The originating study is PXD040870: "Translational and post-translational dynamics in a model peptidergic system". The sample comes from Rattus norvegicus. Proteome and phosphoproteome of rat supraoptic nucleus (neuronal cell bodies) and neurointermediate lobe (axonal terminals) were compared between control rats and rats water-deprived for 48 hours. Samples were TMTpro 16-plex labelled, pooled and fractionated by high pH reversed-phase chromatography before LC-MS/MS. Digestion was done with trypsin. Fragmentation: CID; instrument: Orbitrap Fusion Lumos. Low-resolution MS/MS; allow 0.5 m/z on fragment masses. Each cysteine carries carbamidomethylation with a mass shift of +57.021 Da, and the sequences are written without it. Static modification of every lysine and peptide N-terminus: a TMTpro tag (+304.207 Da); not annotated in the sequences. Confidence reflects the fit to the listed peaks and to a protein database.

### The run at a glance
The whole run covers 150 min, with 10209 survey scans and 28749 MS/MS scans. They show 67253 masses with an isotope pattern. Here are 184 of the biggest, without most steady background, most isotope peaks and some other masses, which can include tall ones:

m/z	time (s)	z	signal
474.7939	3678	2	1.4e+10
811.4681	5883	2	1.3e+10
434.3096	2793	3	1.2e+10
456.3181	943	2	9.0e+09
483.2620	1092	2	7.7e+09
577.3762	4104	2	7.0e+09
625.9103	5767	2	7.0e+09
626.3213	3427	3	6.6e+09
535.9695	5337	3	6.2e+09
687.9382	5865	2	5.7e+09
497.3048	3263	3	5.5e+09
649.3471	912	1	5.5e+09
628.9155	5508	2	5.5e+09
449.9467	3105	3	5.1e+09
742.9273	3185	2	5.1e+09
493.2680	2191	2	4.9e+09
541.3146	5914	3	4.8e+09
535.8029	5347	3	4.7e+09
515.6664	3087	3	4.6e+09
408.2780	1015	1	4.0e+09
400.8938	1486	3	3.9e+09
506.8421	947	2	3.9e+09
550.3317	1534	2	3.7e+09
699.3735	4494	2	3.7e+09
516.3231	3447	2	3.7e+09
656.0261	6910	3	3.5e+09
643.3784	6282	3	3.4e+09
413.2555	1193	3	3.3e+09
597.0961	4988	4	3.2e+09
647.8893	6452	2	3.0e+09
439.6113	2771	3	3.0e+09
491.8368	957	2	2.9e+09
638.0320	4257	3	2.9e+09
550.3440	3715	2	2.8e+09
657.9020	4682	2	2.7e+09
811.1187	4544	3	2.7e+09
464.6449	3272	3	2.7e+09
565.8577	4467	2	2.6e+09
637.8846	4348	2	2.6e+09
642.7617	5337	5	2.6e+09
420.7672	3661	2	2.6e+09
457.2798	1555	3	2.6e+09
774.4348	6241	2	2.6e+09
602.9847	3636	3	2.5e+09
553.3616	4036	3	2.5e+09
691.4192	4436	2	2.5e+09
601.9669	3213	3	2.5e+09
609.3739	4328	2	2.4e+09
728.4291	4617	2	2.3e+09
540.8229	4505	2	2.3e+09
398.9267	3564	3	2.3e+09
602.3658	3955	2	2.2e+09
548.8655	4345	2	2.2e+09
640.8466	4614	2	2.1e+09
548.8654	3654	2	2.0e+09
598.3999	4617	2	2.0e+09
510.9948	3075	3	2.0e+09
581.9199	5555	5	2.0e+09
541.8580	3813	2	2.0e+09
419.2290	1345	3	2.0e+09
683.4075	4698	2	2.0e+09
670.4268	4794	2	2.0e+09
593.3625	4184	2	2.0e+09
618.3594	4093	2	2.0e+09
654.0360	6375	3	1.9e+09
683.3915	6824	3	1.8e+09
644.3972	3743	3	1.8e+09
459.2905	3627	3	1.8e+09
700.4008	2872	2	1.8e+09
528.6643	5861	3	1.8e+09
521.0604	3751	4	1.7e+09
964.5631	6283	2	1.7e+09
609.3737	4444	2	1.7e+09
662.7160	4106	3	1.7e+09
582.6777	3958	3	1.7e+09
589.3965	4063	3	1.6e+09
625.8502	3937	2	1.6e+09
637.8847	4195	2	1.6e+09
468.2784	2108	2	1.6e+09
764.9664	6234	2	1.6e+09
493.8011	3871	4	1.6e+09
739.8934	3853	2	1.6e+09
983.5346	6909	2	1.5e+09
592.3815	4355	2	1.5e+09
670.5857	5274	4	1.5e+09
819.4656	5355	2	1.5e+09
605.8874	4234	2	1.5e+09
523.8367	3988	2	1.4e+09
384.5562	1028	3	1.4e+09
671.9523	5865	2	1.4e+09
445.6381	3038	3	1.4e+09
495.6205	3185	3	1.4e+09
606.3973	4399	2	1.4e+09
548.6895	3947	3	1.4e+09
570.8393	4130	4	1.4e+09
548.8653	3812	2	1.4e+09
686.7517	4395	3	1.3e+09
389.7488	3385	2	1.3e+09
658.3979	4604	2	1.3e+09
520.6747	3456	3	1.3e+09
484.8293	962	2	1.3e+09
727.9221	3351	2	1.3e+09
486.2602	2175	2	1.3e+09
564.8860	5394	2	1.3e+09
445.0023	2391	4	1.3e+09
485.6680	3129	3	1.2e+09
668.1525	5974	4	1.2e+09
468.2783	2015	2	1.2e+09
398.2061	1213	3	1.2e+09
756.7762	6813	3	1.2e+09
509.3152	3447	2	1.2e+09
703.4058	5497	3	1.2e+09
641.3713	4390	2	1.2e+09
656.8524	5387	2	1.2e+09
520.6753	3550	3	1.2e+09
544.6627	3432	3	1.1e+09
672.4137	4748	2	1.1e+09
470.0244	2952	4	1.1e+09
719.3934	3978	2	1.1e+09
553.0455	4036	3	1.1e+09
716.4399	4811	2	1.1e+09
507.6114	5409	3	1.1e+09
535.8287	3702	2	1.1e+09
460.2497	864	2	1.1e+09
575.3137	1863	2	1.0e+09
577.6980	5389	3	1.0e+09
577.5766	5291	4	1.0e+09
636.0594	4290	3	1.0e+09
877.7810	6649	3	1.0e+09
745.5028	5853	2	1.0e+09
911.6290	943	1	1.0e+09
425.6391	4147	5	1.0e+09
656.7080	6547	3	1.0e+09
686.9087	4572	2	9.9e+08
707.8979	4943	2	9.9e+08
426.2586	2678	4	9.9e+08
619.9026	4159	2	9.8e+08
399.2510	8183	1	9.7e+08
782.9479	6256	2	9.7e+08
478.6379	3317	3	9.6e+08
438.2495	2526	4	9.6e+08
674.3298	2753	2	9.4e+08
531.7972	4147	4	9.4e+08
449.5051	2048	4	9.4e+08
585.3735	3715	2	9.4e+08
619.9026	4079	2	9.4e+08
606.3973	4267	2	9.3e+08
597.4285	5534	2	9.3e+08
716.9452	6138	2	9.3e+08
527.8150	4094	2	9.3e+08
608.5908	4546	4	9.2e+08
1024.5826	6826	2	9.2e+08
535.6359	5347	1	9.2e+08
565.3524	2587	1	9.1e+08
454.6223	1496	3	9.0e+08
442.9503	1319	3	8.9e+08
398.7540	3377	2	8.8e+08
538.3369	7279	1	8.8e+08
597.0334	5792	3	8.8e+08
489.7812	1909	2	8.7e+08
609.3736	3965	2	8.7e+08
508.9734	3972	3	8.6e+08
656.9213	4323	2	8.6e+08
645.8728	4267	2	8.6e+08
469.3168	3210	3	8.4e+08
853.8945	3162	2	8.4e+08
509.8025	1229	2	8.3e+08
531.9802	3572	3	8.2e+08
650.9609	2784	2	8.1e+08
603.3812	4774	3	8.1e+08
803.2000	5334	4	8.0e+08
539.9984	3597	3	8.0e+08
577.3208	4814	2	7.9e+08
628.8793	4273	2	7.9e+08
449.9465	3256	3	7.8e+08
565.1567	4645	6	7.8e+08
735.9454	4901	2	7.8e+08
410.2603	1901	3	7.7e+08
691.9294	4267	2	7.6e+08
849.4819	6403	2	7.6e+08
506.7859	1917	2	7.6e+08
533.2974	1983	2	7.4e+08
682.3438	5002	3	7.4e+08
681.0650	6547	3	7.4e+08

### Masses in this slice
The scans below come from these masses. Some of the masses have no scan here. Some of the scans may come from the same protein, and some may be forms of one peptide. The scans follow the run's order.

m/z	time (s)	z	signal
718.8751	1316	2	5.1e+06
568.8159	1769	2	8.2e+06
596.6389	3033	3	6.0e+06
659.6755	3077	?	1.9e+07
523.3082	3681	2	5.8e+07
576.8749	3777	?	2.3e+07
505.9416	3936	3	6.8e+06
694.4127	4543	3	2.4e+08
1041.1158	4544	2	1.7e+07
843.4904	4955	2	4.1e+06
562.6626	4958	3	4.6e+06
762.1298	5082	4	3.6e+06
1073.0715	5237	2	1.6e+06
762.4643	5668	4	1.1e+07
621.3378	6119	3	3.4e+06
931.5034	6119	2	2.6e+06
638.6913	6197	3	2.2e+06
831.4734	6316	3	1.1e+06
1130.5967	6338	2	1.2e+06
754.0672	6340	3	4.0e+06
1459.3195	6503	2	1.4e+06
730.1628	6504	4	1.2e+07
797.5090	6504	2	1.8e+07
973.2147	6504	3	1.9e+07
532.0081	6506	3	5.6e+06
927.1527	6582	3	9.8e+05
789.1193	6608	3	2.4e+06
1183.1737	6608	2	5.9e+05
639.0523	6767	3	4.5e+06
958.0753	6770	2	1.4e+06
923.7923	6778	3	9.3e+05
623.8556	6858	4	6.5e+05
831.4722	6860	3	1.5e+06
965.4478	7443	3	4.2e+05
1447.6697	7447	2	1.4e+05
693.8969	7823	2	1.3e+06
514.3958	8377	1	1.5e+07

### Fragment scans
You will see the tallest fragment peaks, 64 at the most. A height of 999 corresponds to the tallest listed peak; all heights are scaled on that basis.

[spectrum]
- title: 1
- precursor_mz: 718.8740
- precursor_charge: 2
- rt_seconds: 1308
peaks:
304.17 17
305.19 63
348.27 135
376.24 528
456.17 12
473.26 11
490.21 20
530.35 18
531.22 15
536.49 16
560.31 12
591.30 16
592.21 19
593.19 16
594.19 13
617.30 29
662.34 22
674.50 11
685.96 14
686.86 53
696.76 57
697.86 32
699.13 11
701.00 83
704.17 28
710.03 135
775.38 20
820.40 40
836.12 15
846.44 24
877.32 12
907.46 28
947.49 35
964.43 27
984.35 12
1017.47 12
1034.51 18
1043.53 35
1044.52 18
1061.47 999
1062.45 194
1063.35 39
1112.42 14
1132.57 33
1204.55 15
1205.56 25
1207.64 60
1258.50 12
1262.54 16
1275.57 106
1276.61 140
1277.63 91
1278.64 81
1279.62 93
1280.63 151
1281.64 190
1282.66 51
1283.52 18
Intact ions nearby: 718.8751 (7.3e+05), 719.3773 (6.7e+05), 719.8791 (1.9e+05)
Top hit: APGSGTATSGGGGR
Confidence: 99%
From: Protocadherin-16 (Dchs1, D4ACX8)
Identified fragments:
1061.47  y13
376.24  b1
1062.45  y13 isotope
710.03  p-H2O^2
348.27  a1
820.40  y10
1043.53  y13-H2O
947.49  b8
617.30  b4
907.46  y11
964.43  y12
1205.56  b12
846.44  b7
662.34  y8
490.21  y6
775.38  b6
1034.51  b9

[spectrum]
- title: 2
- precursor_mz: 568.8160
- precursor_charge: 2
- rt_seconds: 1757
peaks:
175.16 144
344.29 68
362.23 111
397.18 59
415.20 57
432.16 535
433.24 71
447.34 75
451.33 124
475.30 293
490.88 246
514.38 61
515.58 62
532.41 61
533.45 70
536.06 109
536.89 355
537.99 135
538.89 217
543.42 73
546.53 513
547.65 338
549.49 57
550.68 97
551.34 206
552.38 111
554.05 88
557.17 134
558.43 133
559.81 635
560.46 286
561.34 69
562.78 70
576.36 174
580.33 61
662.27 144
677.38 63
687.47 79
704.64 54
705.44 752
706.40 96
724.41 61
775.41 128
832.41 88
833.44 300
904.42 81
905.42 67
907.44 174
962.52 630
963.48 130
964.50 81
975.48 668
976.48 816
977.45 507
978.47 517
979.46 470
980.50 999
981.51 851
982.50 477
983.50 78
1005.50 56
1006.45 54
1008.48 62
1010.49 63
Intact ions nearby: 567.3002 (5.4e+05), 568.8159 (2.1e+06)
Top hit: GITEQER
Confidence: 90%
From: Spectrin repeat containing nuclear envelope protein 1 (Syne1, A0ABK0LEP2)
Identified fragments:
705.44  b4
559.81  p-H2O^2
962.52  b6
432.16  y3
833.44  b5
475.30  b2
576.36  b3
662.27  y5
175.16  y1
558.43  b3-H2O
963.48  b6 isotope
775.41  y6
362.23  b1
706.40  b4 isotope
687.47  b4-H2O
447.34  a2
433.24  y3 isotope
677.38  a4
415.20  y3-NH3

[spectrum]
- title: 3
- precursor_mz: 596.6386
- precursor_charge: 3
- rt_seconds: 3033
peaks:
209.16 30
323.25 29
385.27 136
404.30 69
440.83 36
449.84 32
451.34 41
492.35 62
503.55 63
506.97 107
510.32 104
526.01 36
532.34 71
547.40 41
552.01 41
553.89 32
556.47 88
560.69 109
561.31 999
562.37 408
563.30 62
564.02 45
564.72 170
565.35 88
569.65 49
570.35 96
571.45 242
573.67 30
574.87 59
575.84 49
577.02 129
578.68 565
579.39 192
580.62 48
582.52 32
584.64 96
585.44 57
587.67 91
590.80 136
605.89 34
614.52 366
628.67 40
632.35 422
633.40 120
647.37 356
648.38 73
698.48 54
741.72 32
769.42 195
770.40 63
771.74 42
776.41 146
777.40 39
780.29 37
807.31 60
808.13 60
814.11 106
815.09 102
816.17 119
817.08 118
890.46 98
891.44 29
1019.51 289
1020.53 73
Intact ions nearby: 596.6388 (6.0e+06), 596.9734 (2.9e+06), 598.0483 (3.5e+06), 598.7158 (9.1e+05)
Top hit: VQDENEHAPAFAR
Confidence: 99%
From: Protocadherin-16 (Dchs1, D4ACX8)
Identified fragments:
561.31  y5
578.68  b7^2
632.35  y6
562.37  y5 isotope
614.52  b8^2
647.37  b3
1019.51  b6
571.45  y10^2
769.42  y7
776.41  b4
385.27  y7^2
590.80  p-H2O^3
633.40  y6 isotope
506.97  y9^2
510.32  b6^2
890.46  b5
648.38  b3 isotope
1020.53  b6 isotope
532.34  b2
404.30  b1
770.40  y7 isotope
807.31  b12^2
698.48  b10^2
777.40  b4 isotope
449.84  y8^2
891.44  b5 isotope

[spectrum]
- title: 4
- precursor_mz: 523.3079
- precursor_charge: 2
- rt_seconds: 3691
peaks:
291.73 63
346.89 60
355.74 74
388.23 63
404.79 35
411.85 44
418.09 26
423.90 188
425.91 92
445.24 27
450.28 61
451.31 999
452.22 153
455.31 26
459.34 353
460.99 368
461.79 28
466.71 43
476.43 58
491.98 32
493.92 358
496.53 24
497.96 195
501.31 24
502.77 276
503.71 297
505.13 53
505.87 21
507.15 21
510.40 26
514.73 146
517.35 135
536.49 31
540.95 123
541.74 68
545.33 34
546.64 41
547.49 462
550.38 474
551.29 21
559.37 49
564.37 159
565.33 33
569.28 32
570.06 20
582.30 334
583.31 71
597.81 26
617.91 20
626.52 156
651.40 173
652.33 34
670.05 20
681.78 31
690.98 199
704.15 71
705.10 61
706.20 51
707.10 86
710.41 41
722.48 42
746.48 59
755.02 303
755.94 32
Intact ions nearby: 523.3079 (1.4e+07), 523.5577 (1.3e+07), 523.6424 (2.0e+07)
Top hit: none found

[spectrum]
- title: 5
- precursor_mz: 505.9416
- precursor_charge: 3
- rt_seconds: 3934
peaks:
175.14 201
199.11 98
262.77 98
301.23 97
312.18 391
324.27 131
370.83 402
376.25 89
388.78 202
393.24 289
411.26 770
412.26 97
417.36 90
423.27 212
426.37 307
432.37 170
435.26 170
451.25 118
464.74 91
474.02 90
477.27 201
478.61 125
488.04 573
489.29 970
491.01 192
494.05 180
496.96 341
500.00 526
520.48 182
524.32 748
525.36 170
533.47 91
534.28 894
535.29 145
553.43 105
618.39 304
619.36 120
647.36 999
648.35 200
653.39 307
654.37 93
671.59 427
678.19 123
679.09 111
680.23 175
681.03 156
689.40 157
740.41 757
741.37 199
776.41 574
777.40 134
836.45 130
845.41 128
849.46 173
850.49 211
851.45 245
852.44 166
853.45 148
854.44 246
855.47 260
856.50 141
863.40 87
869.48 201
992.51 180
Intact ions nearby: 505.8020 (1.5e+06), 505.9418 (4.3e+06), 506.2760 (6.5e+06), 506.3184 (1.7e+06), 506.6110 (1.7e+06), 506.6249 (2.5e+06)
Top hit: GDGLESELVHR
Confidence: 99%
From: MIA SH3 domain ER export factor 3 (Mia3, A0ABK0LMS4)
Identified fragments:
647.36  b4
534.28  b3
411.26  y3
740.41  y6
524.32  y4
776.41  b5
488.04  b7-H2O^2
500.00  p-H2O^3
671.59  b10^2
370.83  y6^2
312.18  y2
496.96  b7^2
653.39  y5
393.24  y3-H2O
423.27  b6-H2O^2
388.78  b5^2
477.27  b2
175.14  y1
869.48  y7
648.35  b4 isotope
741.37  y6 isotope
520.48  y9^2
992.51  b7
435.26  y7^2
432.37  b6^2
525.36  y4 isotope
535.29  b3 isotope
777.40  b5 isotope
845.41  b6-H2O
553.43  b8^2
262.77  y4^2
412.26  y3 isotope
654.37  y5 isotope
863.40  b6

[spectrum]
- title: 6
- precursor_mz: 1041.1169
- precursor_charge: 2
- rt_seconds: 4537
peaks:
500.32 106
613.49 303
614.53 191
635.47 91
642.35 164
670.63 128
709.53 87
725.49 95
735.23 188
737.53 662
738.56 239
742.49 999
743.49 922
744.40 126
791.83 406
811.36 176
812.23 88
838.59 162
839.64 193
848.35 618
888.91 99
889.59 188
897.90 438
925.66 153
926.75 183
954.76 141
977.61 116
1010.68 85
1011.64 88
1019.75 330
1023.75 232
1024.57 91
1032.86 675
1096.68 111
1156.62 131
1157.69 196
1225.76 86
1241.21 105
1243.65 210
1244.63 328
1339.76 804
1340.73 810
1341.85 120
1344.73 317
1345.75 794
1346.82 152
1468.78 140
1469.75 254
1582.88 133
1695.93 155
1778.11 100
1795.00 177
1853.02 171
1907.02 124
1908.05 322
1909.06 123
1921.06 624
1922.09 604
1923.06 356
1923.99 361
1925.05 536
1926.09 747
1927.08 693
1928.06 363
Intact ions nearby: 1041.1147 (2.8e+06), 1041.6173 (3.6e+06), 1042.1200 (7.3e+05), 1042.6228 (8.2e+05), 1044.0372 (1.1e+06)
Top hit: KTSGNQDEILVIR
Confidence: 99%
From: Dynamin-1 (Dnm1, P21575)
Identified fragments:
742.49  y6
1340.73  b7 isotope
1339.76  b7
737.53  b1
1344.73  y12
613.49  y5
738.56  b1 isotope
1243.65  y11
838.59  b2
925.66  b3
1468.78  b8
1156.62  y10
670.63  b7^2
1907.02  b12
1096.68  b5
500.32  y4
725.49  y6-NH3
709.53  a1
1225.76  y11-H2O

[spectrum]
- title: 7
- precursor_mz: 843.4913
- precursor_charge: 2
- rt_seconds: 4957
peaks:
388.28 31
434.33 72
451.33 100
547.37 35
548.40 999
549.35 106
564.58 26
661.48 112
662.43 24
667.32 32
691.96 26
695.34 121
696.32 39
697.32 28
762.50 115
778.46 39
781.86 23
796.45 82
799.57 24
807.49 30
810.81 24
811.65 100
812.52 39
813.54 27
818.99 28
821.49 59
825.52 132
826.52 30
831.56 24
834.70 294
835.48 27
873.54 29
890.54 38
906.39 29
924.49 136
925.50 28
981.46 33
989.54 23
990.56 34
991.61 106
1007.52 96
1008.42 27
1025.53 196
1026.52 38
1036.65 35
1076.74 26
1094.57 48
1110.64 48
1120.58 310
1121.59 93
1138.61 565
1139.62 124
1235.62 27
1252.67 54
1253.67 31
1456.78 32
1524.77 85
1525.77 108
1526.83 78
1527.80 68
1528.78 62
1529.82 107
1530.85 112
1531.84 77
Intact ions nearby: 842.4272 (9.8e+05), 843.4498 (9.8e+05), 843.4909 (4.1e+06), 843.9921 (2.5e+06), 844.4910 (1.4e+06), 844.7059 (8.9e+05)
Top hit: ENFTQTLPK
Confidence: 99%
From: Family with sequence similarity 171, member B (Fam171b, D3ZTG3)
Identified fragments:
548.40  y2
1138.61  y7 or b7
1120.58  b7-H2O
834.70  p-H2O^2
1025.53  b6
924.49  b5
695.34  b3
762.50  y4
661.48  y3
549.35  y2 isotope
991.61  y6
451.33  y1
1007.52  b6-H2O
796.45  b4
1252.67  y8
1110.64  a7
696.32  b3 isotope
778.46  b4-H2O
1026.52  b6 isotope
890.54  y5
667.32  a3
1253.67  y8 isotope
873.54  y5-NH3
906.39  b5-H2O
925.50  b5 isotope
1235.62  b8
662.43  y3 isotope

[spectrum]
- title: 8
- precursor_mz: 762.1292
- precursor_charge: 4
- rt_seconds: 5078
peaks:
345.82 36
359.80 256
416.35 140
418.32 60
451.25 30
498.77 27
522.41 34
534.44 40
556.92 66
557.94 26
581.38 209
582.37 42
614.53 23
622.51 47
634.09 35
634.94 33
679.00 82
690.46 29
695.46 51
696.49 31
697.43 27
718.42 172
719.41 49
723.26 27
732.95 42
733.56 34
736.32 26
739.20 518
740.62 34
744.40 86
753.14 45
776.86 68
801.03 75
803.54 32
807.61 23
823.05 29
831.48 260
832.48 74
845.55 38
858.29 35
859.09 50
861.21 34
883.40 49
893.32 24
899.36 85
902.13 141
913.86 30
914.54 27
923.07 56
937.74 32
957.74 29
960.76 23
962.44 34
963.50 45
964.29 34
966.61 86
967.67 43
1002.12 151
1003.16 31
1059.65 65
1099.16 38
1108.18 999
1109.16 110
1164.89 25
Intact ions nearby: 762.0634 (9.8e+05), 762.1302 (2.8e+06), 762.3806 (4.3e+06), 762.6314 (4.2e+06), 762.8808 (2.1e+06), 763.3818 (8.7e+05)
Top hit: IYHLPDAESDEDEDFKEQTR
Confidence: 99%
From: Septin-2 (Septin2, Q91Y81)
Identified fragments:
1108.18  y16^2
739.20  y16^3
831.48  b4
359.80  b3^2
581.38  b2
718.42  b3
1002.12  y14^2
902.13  y12^2
416.35  b4^2
966.61  y13^2
679.00  y8^2
801.03  y10^2
832.48  b4 isotope
1059.65  y15^2
418.32  b1
719.41  b3 isotope
582.37  b2 isotope
845.55  b12^2
690.46  a3

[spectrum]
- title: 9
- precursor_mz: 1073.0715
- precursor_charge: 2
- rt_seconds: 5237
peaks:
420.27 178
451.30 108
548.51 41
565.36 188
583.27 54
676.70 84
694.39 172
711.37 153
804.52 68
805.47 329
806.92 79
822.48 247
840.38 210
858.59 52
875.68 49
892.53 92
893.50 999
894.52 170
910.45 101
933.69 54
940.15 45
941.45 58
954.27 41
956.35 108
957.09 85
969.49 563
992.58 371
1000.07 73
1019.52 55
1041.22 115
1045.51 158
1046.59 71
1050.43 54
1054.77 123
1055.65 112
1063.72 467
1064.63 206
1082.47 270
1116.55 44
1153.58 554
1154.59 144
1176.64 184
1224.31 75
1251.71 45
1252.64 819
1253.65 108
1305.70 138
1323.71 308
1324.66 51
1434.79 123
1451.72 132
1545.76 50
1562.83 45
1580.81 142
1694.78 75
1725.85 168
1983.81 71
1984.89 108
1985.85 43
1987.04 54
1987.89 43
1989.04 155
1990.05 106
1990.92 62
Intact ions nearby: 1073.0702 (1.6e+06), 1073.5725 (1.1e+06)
Top hit: DYQEEIAVAQENK
Confidence: 99%
From: Spectrin repeat containing nuclear envelope protein 1 (Syne1, A0ABK0LEP2)
Identified fragments:
893.50  y5
1252.64  b8
969.49  b5
1153.58  b7
1063.72  y7
992.58  y6
805.47  y4-NH3
1323.71  b9
1082.47  b6
822.48  y4
840.38  b4
1064.63  y7 isotope
565.36  y2
1176.64  y8
420.27  b1
694.39  y3
894.52  y5 isotope
1725.85  y12
1045.51  y7-H2O
711.37  b3
1154.59  b7 isotope
1580.81  b11
1305.70  y9
1451.72  b10
1434.79  y10
451.30  y1
1253.65  b8 isotope
1694.78  b12
804.52  y4-H2O
941.45  a5
583.27  b2
1324.66  b9 isotope
1545.76  y11-NH3

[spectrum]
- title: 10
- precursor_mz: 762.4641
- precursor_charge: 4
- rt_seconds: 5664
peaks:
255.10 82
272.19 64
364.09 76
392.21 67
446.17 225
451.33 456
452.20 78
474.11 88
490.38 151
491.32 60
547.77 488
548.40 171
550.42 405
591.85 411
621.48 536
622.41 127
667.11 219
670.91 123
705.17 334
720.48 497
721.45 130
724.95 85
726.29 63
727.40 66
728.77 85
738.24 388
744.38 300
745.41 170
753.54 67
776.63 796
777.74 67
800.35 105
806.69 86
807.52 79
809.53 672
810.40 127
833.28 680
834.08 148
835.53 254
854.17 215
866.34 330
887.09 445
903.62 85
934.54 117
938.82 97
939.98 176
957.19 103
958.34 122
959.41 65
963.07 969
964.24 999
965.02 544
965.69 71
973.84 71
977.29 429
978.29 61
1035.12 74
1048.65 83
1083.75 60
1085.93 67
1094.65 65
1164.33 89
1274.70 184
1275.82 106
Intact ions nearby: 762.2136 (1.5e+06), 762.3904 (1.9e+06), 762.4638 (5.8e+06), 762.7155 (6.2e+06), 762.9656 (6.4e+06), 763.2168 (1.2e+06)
Top hit: KLEDFVKPENVDVAVK
Confidence: 99%
From: Squalene synthase (Fdft1, Q02769)
Identified fragments:
776.63  b12^3
833.28  b14^3
809.53  b13^3
621.48  y3
720.48  y4
547.77  b4^2
451.33  y1
887.09  b7^2
977.29  y12^2
550.42  y2
738.24  b11^3
705.17  b10^3
866.34  b15^3
835.53  y5
667.11  b9^3
854.17  y10^2
1274.70  y9
490.38  b3^2
721.45  y4 isotope
622.41  y3 isotope
670.91  b6^2
934.54  y6
1275.82  y9 isotope
1164.33  b12^2
903.62  y11^2
1048.65  y7
452.20  y1 isotope
1094.65  b4

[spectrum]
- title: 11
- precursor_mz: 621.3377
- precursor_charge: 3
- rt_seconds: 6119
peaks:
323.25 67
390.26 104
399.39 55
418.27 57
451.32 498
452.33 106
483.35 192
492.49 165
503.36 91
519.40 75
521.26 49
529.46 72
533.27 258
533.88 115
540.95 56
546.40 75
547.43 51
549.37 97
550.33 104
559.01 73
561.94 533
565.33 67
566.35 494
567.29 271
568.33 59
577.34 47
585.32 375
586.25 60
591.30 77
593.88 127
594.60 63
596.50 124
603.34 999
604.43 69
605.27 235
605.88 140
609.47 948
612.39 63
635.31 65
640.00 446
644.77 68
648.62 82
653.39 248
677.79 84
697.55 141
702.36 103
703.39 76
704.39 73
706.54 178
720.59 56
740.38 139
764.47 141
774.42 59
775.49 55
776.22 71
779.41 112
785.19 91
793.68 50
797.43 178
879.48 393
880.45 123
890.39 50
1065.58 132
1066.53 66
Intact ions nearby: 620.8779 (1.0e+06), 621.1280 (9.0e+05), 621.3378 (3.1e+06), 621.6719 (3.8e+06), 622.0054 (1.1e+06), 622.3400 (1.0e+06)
Top hit: LQAFDWGSSDK
Confidence: 99%
From: Lysosomal acid lipase/cholesteryl ester hydrolase (Lipa, Q64194)
Identified fragments:
561.94  b7^2
451.32  y1
566.35  y2
640.00  b9-H2O^2
879.48  b5
533.27  b6^2
653.39  y3
605.27  b8^2
483.35  y6-H2O^2
706.54  b10^2
797.43  y5
492.49  y6^2
697.55  b10-H2O^2
764.47  b4
740.38  y4
1065.58  b6
596.50  b8-H2O^2
880.45  b5 isotope
779.41  y5-H2O
452.33  y1 isotope
390.26  a1 or y5-H2O^2
546.40  b2
1066.53  b6 isotope
635.31  y3-H2O
418.27  b1
399.39  y5^2

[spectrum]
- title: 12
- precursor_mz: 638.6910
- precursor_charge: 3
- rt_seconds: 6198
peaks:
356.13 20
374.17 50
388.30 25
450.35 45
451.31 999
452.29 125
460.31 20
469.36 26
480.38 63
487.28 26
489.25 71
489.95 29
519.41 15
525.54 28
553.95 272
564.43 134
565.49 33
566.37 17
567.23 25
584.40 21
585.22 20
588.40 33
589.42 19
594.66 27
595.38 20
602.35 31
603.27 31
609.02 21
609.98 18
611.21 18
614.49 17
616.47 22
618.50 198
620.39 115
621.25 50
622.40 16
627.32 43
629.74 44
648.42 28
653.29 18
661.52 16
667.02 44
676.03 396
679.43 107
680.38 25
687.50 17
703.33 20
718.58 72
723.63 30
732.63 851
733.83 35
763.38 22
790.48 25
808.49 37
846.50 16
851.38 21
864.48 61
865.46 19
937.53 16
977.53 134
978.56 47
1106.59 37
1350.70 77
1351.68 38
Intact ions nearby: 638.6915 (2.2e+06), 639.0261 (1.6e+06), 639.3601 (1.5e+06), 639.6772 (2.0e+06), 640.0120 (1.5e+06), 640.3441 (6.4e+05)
Top hit: TLEDTLEEDIK
Confidence: 99%
From: Spectrin repeat containing nuclear envelope protein 1 (Syne1, A0ABK0LEP2)
Identified fragments:
451.31  y1
732.63  b10^2
676.03  b9^2
553.95  b7^2
618.50  b8^2
564.43  y2
977.53  b6
452.29  y1 isotope
620.39  a3
679.43  y3
1350.70  b9
489.25  b6^2
480.38  b6-H2O^2
864.48  b5
978.56  b6 isotope
1351.68  b9 isotope
808.49  y4
1106.59  b7
565.49  y2 isotope
648.42  b3
469.36  y5^2
790.48  y4-H2O
680.38  y3 isotope
763.38  b4
865.46  b5 isotope
937.53  y5

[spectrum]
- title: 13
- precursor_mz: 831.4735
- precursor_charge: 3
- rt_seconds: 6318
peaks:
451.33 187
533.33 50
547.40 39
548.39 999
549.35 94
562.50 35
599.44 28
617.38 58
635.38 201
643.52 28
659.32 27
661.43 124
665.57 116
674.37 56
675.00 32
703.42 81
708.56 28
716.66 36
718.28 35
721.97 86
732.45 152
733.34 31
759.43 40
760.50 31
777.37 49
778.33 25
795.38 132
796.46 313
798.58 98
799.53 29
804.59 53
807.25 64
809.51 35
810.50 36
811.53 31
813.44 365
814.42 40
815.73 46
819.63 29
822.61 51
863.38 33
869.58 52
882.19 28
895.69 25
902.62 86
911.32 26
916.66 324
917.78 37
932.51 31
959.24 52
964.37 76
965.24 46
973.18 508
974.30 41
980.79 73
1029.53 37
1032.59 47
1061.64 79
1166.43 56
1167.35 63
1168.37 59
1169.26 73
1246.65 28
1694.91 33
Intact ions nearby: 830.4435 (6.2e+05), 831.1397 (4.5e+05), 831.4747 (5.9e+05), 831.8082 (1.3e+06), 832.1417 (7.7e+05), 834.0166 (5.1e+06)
Top hit: LDAVTQEGQTLYAHLPK
Confidence: 99%
From: Spectrin repeat containing nuclear envelope protein 1 (Syne1, A0ABK0LEP2)
Identified fragments:
548.39  y2
973.18  b15^2
916.66  b14^2
451.33  y1
661.43  y3
665.57  b10-H2O^2
798.58  y4
549.35  y2 isotope
721.97  b11-H2O^2
703.42  b4
1061.64  b7
980.79  y15^2
674.37  b10^2
804.59  b5
869.58  y5
533.33  b2
1032.59  y6
716.66  y10^2
1694.91  b13
932.51  b6
799.53  y4 isotope
1246.65  b9
643.52  y3-H2O
895.69  y13^2

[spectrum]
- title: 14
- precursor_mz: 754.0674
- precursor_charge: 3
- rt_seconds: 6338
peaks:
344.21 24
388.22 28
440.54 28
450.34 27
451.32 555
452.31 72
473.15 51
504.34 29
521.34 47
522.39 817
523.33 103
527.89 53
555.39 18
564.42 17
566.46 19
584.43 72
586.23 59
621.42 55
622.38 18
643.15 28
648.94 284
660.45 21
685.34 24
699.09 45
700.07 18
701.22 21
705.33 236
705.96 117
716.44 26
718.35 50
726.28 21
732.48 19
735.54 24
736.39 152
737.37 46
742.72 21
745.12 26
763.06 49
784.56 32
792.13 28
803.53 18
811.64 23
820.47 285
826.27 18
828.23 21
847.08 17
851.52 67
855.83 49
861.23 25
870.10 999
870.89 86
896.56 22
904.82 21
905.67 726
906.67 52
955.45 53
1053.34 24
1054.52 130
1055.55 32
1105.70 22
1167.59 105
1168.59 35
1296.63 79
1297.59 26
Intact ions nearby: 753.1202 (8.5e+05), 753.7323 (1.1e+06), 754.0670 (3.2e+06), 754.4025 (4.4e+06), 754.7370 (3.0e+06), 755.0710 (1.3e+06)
Top hit: AGDDYEVLELDDVAK
Confidence: 99%
From: E3 ubiquitin-protein ligase Praja-2 (Pja2, Q63364)
Identified fragments:
870.10  b13^2
522.39  y2
905.67  b14^2
451.32  y1
820.47  b12^2
648.94  b9^2
705.33  b10^2
736.39  y4
1054.52  b7
1167.59  b8
523.33  y2 isotope
1296.63  b9
452.31  y1 isotope
584.43  b8^2
851.52  y5
621.42  y3
955.45  b6
527.89  b7^2
763.06  b11^2
737.37  y4 isotope
1168.59  b8 isotope
1055.55  b7 isotope
504.34  y2-H2O
1297.59  b9 isotope
622.38  y3 isotope

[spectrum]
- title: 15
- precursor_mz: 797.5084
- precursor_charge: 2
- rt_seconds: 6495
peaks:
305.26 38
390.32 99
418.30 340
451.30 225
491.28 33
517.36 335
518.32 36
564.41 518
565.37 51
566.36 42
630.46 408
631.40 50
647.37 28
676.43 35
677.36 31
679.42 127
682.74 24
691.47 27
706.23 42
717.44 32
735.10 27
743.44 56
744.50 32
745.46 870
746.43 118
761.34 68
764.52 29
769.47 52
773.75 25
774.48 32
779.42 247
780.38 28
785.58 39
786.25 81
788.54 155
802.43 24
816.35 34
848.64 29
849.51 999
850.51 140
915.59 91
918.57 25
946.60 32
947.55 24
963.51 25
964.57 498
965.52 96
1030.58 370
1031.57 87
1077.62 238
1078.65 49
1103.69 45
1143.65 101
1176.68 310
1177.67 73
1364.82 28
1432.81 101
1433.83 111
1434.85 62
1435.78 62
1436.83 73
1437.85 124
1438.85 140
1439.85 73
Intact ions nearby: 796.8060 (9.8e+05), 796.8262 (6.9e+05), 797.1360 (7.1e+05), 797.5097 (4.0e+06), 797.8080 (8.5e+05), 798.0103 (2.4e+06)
Top hit: IVLN(+0.98)GIDLK
Confidence: 98%
From: UDP-N-acetylglucosamine--peptide N-acetylglucosaminyltransferase 110 kDa subunit (Ogt, P56558)
Identified fragments:
849.51  y5
745.46  b4
564.41  y2
964.57  y6
630.46  b3
1030.58  b7
418.30  b1
517.36  b2
1176.68  y8
1077.62  y7
451.30  y1
788.54  p-H2O^2
850.51  y5 isotope
679.42  y3
746.43  b4 isotope
1143.65  b8
390.32  a1
965.52  y6 isotope
915.59  b6
1031.57  b7 isotope
1177.67  y8 isotope
565.37  y2 isotope
631.40  b3 isotope
1078.65  y7 isotope
785.58  b5-NH3
518.32  b2 isotope
946.60  y6-H2O
717.44  a4
802.43  b5

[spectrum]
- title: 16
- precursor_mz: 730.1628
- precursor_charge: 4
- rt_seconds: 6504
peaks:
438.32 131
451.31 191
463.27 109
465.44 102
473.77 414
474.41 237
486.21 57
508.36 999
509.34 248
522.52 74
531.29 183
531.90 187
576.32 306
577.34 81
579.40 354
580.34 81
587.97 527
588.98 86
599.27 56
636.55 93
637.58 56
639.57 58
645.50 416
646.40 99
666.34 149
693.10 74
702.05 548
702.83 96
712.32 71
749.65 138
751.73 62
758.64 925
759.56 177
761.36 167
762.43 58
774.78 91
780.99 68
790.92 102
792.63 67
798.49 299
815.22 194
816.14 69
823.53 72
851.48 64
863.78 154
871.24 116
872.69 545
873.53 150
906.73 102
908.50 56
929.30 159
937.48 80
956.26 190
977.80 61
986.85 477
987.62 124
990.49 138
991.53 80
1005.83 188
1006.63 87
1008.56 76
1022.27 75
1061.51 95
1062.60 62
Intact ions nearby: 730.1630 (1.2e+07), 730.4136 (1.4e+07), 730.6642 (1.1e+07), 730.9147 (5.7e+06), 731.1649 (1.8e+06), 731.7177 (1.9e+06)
Top hit: SAIGQNADLDLPQIAVVGGQSAGK
Confidence: 99%
From: Dynamin-1 (Dnm1, P21575)
Identified fragments:
508.36  y2
758.64  y13^2
702.05  b11^2
872.69  y15^2
587.97  b9^2
986.85  y17^2
645.50  b10^2
473.77  b7^2
579.40  y3
576.32  b3
509.34  y2 isotope
815.22  y14^2
451.31  y1
956.26  b16^2
1005.83  b17^2
761.36  b5
929.30  y16^2
666.34  y4
990.49  y8-NH3
871.24  b14^2
463.27  b2
906.73  b15^2
1061.51  b8
577.34  b3 isotope
580.34  y3 isotope
991.53  y8-NH3 isotope
1022.27  y18^2
851.48  y6
762.43  b5 isotope
908.50  y7

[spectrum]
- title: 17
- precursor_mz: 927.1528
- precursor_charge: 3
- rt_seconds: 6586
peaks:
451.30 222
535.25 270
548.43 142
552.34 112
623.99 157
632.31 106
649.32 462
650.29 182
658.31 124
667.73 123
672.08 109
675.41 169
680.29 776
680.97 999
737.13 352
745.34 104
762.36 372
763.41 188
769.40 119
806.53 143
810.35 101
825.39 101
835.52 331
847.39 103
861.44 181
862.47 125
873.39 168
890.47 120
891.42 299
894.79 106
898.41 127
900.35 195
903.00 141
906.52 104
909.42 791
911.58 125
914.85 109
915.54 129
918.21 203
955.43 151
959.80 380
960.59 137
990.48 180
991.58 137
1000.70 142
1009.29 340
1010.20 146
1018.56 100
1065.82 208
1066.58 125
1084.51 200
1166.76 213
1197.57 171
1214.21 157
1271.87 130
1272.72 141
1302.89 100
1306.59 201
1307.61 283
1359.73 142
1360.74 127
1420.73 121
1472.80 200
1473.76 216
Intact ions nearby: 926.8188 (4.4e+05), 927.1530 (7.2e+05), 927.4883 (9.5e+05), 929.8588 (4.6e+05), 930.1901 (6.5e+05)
Top hit: ELQSQQNNIISTQEVLNSLCR picked at isotope +1
Confidence: 98%
From: Spectrin repeat containing nuclear envelope protein 1 (Syne1, A0ABK0LEP2)
Identified fragments:
649.32  y5
959.80  b14^2
762.36  y6
737.13  b10^2
1009.29  y17^2 or b15^2
535.25  y4
1473.76  b10 isotope
1065.82  b16^2
1306.59  y11
1472.80  b10
763.41  y6 isotope
650.29  y5 isotope
861.44  y7
990.48  y8
675.41  b3
873.39  b5-NH3
1359.73  b9
991.58  y8 isotope
1360.74  b9 isotope
862.47  y7 isotope
658.31  b3-NH3
890.47  b5
745.34  b4-NH3 or y6-NH3
1302.89  b20^2
1018.56  b6

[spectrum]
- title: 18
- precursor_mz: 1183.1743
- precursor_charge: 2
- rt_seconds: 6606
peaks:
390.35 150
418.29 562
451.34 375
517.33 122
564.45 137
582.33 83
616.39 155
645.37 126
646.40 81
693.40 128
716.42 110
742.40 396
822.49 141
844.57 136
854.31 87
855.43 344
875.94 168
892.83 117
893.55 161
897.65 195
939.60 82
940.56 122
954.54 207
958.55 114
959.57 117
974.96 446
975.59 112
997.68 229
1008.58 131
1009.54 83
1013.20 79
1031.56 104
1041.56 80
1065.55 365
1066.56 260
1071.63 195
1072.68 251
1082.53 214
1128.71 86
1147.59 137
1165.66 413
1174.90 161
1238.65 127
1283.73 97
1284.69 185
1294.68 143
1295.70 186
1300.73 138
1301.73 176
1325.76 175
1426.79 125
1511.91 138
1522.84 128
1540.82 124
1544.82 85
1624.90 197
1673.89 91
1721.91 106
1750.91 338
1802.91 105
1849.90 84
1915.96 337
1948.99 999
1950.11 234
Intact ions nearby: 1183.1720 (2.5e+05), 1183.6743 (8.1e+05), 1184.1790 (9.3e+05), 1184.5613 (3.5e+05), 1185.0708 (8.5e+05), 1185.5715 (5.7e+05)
Top hit: LVQAQNLTQGWEEIK
Confidence: 99%
From: Spectrin repeat containing nuclear envelope protein 1 (Syne1, A0ABK0LEP2)
Identified fragments:
418.29  b1
974.96  y14^2
451.34  y1
1065.55  y6
1066.56  y6 isotope
1071.63  b7
390.35  a1
1294.68  y8
822.49  y4
1300.73  b9
564.45  y2
844.57  b5
1008.58  y5
693.40  y3
645.37  b3
517.33  b2
940.56  b6-H2O
958.55  b6
716.42  b4
1283.73  b9-NH3
1009.54  y5 isotope

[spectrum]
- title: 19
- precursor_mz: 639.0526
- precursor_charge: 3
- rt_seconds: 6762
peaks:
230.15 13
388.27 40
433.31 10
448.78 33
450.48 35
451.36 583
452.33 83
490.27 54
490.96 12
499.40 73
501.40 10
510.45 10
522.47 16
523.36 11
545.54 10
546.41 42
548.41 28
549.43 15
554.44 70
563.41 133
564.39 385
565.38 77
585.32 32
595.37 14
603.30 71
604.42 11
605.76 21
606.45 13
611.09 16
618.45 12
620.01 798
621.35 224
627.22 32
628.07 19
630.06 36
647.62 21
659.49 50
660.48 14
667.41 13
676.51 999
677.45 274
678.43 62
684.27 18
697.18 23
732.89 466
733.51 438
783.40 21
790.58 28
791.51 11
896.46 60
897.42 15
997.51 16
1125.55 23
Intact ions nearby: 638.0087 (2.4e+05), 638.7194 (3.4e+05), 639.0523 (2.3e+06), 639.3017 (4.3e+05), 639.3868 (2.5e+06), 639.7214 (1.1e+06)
Top hit: EDYALTQIILK
Confidence: 99%
From: Kynurenine formamidase (Afmid, M0RC77)
Identified fragments:
676.51  b9^2
620.01  b8^2
451.36  y1
732.89  b10^2
564.39  y2
563.41  b7^2
452.33  y1 isotope
565.38  y2 isotope
499.40  b6^2
554.44  b7-H2O^2
896.46  b5
490.27  b6-H2O^2
659.49  y3-H2O
546.41  y2-H2O
448.78  b5^2
790.58  y4
1125.55  b7
783.40  b4
997.51  b6
897.42  b5 isotope
660.48  y3-H2O isotope
791.51  y4 isotope

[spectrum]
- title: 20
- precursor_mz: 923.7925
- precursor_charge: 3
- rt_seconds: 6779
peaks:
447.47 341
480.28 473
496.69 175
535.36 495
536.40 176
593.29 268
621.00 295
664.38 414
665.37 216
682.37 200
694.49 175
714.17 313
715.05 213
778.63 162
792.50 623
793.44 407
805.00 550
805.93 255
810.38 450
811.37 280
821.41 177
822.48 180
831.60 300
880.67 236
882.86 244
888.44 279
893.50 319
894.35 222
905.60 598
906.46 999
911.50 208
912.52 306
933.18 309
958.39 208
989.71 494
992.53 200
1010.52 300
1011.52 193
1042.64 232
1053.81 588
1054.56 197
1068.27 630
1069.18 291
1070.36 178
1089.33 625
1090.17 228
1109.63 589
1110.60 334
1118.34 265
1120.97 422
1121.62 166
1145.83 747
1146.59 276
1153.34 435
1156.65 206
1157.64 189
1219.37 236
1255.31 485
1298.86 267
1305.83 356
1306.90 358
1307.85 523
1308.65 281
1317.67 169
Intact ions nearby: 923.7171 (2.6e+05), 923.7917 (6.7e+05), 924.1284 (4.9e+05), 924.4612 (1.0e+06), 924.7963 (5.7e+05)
Top hit: DDFQTVVSEQCNHLQAIFASR
Confidence: 99%
From: Glypican 4 (Gpc4, Q642B0)
Identified fragments:
1145.83  b17^2
1089.33  b16^2
792.50  y7
905.60  y8
1109.63  b7
1053.81  b15^2
535.36  b2
989.71  b14^2
480.28  y4
810.38  b4
664.38  y6
793.44  y7 isotope
1110.60  b7 isotope
893.50  b5-H2O
933.18  b13^2
1010.52  b6
811.37  b4 isotope
593.29  y5
1118.34  y19^2
880.67  y15^2
1219.37  b18^2
1042.64  y9
894.35  b5-H2O isotope
665.37  y6 isotope
911.50  b5
1156.65  y10
992.53  b6-H2O
682.37  b3
1011.52  b6 isotope
1157.64  y10 isotope
536.40  b2 isotope

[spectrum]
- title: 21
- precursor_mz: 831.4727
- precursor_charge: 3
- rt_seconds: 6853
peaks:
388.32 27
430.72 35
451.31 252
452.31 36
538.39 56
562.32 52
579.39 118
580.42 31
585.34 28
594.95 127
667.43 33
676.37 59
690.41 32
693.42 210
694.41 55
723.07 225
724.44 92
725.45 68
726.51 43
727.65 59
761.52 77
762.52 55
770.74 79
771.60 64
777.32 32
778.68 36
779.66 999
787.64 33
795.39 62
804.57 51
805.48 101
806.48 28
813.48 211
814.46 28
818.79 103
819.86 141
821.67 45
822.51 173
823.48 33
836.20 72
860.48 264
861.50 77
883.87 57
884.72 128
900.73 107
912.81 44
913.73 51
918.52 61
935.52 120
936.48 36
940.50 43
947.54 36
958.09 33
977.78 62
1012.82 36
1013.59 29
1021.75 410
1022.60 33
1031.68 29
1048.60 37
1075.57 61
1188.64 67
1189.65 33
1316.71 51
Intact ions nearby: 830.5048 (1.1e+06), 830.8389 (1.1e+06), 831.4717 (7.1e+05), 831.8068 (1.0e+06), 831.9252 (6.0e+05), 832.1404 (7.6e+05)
Top hit: EQQAVSQLQQLLENQK
Confidence: 99%
From: Uveal autoantigen with coiled-coil domains and ankyrin repeats (Uaca, A6J551)
Identified fragments:
779.66  b11^2
1021.75  b15^2
860.48  b5
451.31  y1
723.07  b10^2
693.42  y3
822.51  y4
594.95  b8^2
935.52  y5
579.39  y2
900.73  b13^2
805.48  y4-NH3
861.50  b5 isotope
761.52  b4
1188.64  b8
918.52  y5-NH3
1075.57  b7
676.37  y3-NH3
694.41  y3 isotope
1316.71  b9
1048.60  y6
936.48  y5 isotope
947.54  b6
452.31  y1 isotope
1189.65  b8 isotope
823.48  y4 isotope
690.41  b3
580.42  y2 isotope
806.48  y4-NH3 isotope

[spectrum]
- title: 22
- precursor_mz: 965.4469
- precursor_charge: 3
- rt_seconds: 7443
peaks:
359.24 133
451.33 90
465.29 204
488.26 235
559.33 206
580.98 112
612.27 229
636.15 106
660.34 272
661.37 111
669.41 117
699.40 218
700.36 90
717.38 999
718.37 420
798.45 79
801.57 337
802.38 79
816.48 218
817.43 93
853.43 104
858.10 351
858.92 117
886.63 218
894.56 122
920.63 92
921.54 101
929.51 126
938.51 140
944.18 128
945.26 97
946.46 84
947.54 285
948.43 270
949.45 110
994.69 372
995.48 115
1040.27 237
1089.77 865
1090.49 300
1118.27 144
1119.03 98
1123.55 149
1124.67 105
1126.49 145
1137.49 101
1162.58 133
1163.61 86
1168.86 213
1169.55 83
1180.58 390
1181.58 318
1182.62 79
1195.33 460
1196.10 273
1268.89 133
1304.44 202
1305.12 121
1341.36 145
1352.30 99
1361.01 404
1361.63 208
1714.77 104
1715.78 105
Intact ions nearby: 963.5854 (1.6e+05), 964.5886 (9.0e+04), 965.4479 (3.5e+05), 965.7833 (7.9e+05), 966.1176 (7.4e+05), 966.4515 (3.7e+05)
Top hit: CFGPSICCADELGCFVGTAEALR
Confidence: 99%
From: Oxytocin-neurophysin 1 (Oxt, P01179)
Identified fragments:
717.38  y7
1089.77  b16^2
1195.33  b19-H2O^2
718.37  y7 isotope
1361.01  b22^2
1180.58  y11
858.10  b12^2
801.57  b11^2
1181.58  y11 isotope
660.34  y6
1040.27  b15^2
488.26  y4
612.27  b2
816.48  y8
886.63  b13^2
699.40  y7-H2O
1168.86  b18^2
559.33  y5
465.29  b1
1304.44  b21^2
1123.55  y10
1126.49  b7
1118.27  b17^2
938.51  a6
359.24  y3
1162.58  y11-H2O
1268.89  b20^2
669.41  b3
661.37  y6 isotope
1124.67  y10 isotope
1715.78  b12 isotope
853.43  b5
1714.77  b12
817.43  y8 isotope
1163.61  y11-H2O isotope
798.45  y8-H2O

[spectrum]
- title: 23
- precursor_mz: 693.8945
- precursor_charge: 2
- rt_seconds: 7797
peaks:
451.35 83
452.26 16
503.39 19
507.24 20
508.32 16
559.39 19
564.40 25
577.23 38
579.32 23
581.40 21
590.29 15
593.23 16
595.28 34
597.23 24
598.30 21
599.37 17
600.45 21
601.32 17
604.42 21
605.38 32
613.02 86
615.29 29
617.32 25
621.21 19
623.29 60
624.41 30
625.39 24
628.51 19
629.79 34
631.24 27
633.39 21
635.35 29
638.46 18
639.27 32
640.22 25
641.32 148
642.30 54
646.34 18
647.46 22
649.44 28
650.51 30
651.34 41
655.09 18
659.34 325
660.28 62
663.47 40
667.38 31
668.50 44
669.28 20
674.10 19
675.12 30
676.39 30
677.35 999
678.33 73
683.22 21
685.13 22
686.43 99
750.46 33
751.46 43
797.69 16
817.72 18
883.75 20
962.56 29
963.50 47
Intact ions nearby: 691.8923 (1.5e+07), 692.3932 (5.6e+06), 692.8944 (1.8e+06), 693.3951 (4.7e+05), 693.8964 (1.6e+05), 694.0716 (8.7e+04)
Top hit: none found

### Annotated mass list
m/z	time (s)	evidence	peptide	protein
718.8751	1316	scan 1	APGSGTATSGGGGR	Dchs1
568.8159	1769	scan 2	GITEQER	Syne1
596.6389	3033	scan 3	VQDENEHAPAFAR	Dchs1
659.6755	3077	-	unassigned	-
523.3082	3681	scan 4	unassigned	-
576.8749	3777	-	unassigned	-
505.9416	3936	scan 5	GDGLESELVHR	Mia3
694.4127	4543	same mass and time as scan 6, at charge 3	KTSGNQDEILVIR	Dnm1
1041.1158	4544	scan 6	KTSGNQDEILVIR	Dnm1
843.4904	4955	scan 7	ENFTQTLPK	Fam171b
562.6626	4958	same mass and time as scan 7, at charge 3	ENFTQTLPK	Fam171b
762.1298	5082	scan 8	IYHLPDAESDEDEDFKEQTR	Septin2
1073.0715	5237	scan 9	DYQEEIAVAQENK	Syne1
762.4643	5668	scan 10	KLEDFVKPENVDVAVK	Fdft1
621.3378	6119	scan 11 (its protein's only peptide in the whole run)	LQAFDWGSSDK	Lipa (rests on one peptide)
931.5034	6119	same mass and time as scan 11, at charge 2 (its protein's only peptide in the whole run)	LQAFDWGSSDK	Lipa (rests on one peptide)
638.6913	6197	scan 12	TLEDTLEEDIK	Syne1
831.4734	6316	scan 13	LDAVTQEGQTLYAHLPK	Syne1
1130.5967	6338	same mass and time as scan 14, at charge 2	AGDDYEVLELDDVAK	Pja2
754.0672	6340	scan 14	AGDDYEVLELDDVAK	Pja2
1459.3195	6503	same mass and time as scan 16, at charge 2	SAIGQNADLDLPQIAVVGGQSAGK	Dnm1
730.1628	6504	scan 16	SAIGQNADLDLPQIAVVGGQSAGK	Dnm1
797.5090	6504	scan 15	IVLN(+0.98)GIDLK	Ogt
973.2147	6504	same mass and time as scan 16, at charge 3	SAIGQNADLDLPQIAVVGGQSAGK	Dnm1
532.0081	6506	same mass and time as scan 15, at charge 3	IVLN(+0.98)GIDLK	Ogt
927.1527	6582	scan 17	ELQSQQNNIISTQEVLNSLCR picked at isotope +1	Syne1
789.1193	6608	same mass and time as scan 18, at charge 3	LVQAQNLTQGWEEIK	Syne1
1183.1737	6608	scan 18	LVQAQNLTQGWEEIK	Syne1
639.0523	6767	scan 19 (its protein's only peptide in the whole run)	EDYALTQIILK	Afmid (rests on one peptide)
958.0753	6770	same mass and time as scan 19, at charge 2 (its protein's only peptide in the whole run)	EDYALTQIILK	Afmid (rests on one peptide)
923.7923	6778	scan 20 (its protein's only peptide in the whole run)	DDFQTVVSEQCNHLQAIFASR	Gpc4 (rests on one peptide)
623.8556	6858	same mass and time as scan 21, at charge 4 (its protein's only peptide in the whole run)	EQQAVSQLQQLLENQK	Uaca (rests on one peptide)
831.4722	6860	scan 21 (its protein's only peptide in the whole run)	EQQAVSQLQQLLENQK	Uaca (rests on one peptide)
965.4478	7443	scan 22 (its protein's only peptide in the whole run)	CFGPSICCADELGCFVGTAEALR	Oxt (rests on one peptide)
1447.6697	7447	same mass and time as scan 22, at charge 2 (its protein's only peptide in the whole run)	CFGPSICCADELGCFVGTAEALR	Oxt (rests on one peptide)
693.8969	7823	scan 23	unassigned	-
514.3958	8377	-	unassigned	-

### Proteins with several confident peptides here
- Scans 1 and 3: 2 peptides of Protocadherin-16 (Dchs1, D4ACX8). These scans cover residues 1419-1431 and 2869-2882 of its 3291 residues.
- Scans 2, 9, 12, 13, 17 and 18: 6 peptides of Spectrin repeat containing nuclear envelope protein 1 (Syne1, A0ABK0LEP2). These scans cover residues 1417-1427, 2336-2356, 2451-2467, 4110-4124, 4511-4517 and 7824-7836 of its 8820 residues.
- Scans 6 and 16: 2 peptides of Dynamin-1 (Dnm1, P21575). These scans cover residues 21-44 and 510-522 of its 864 residues.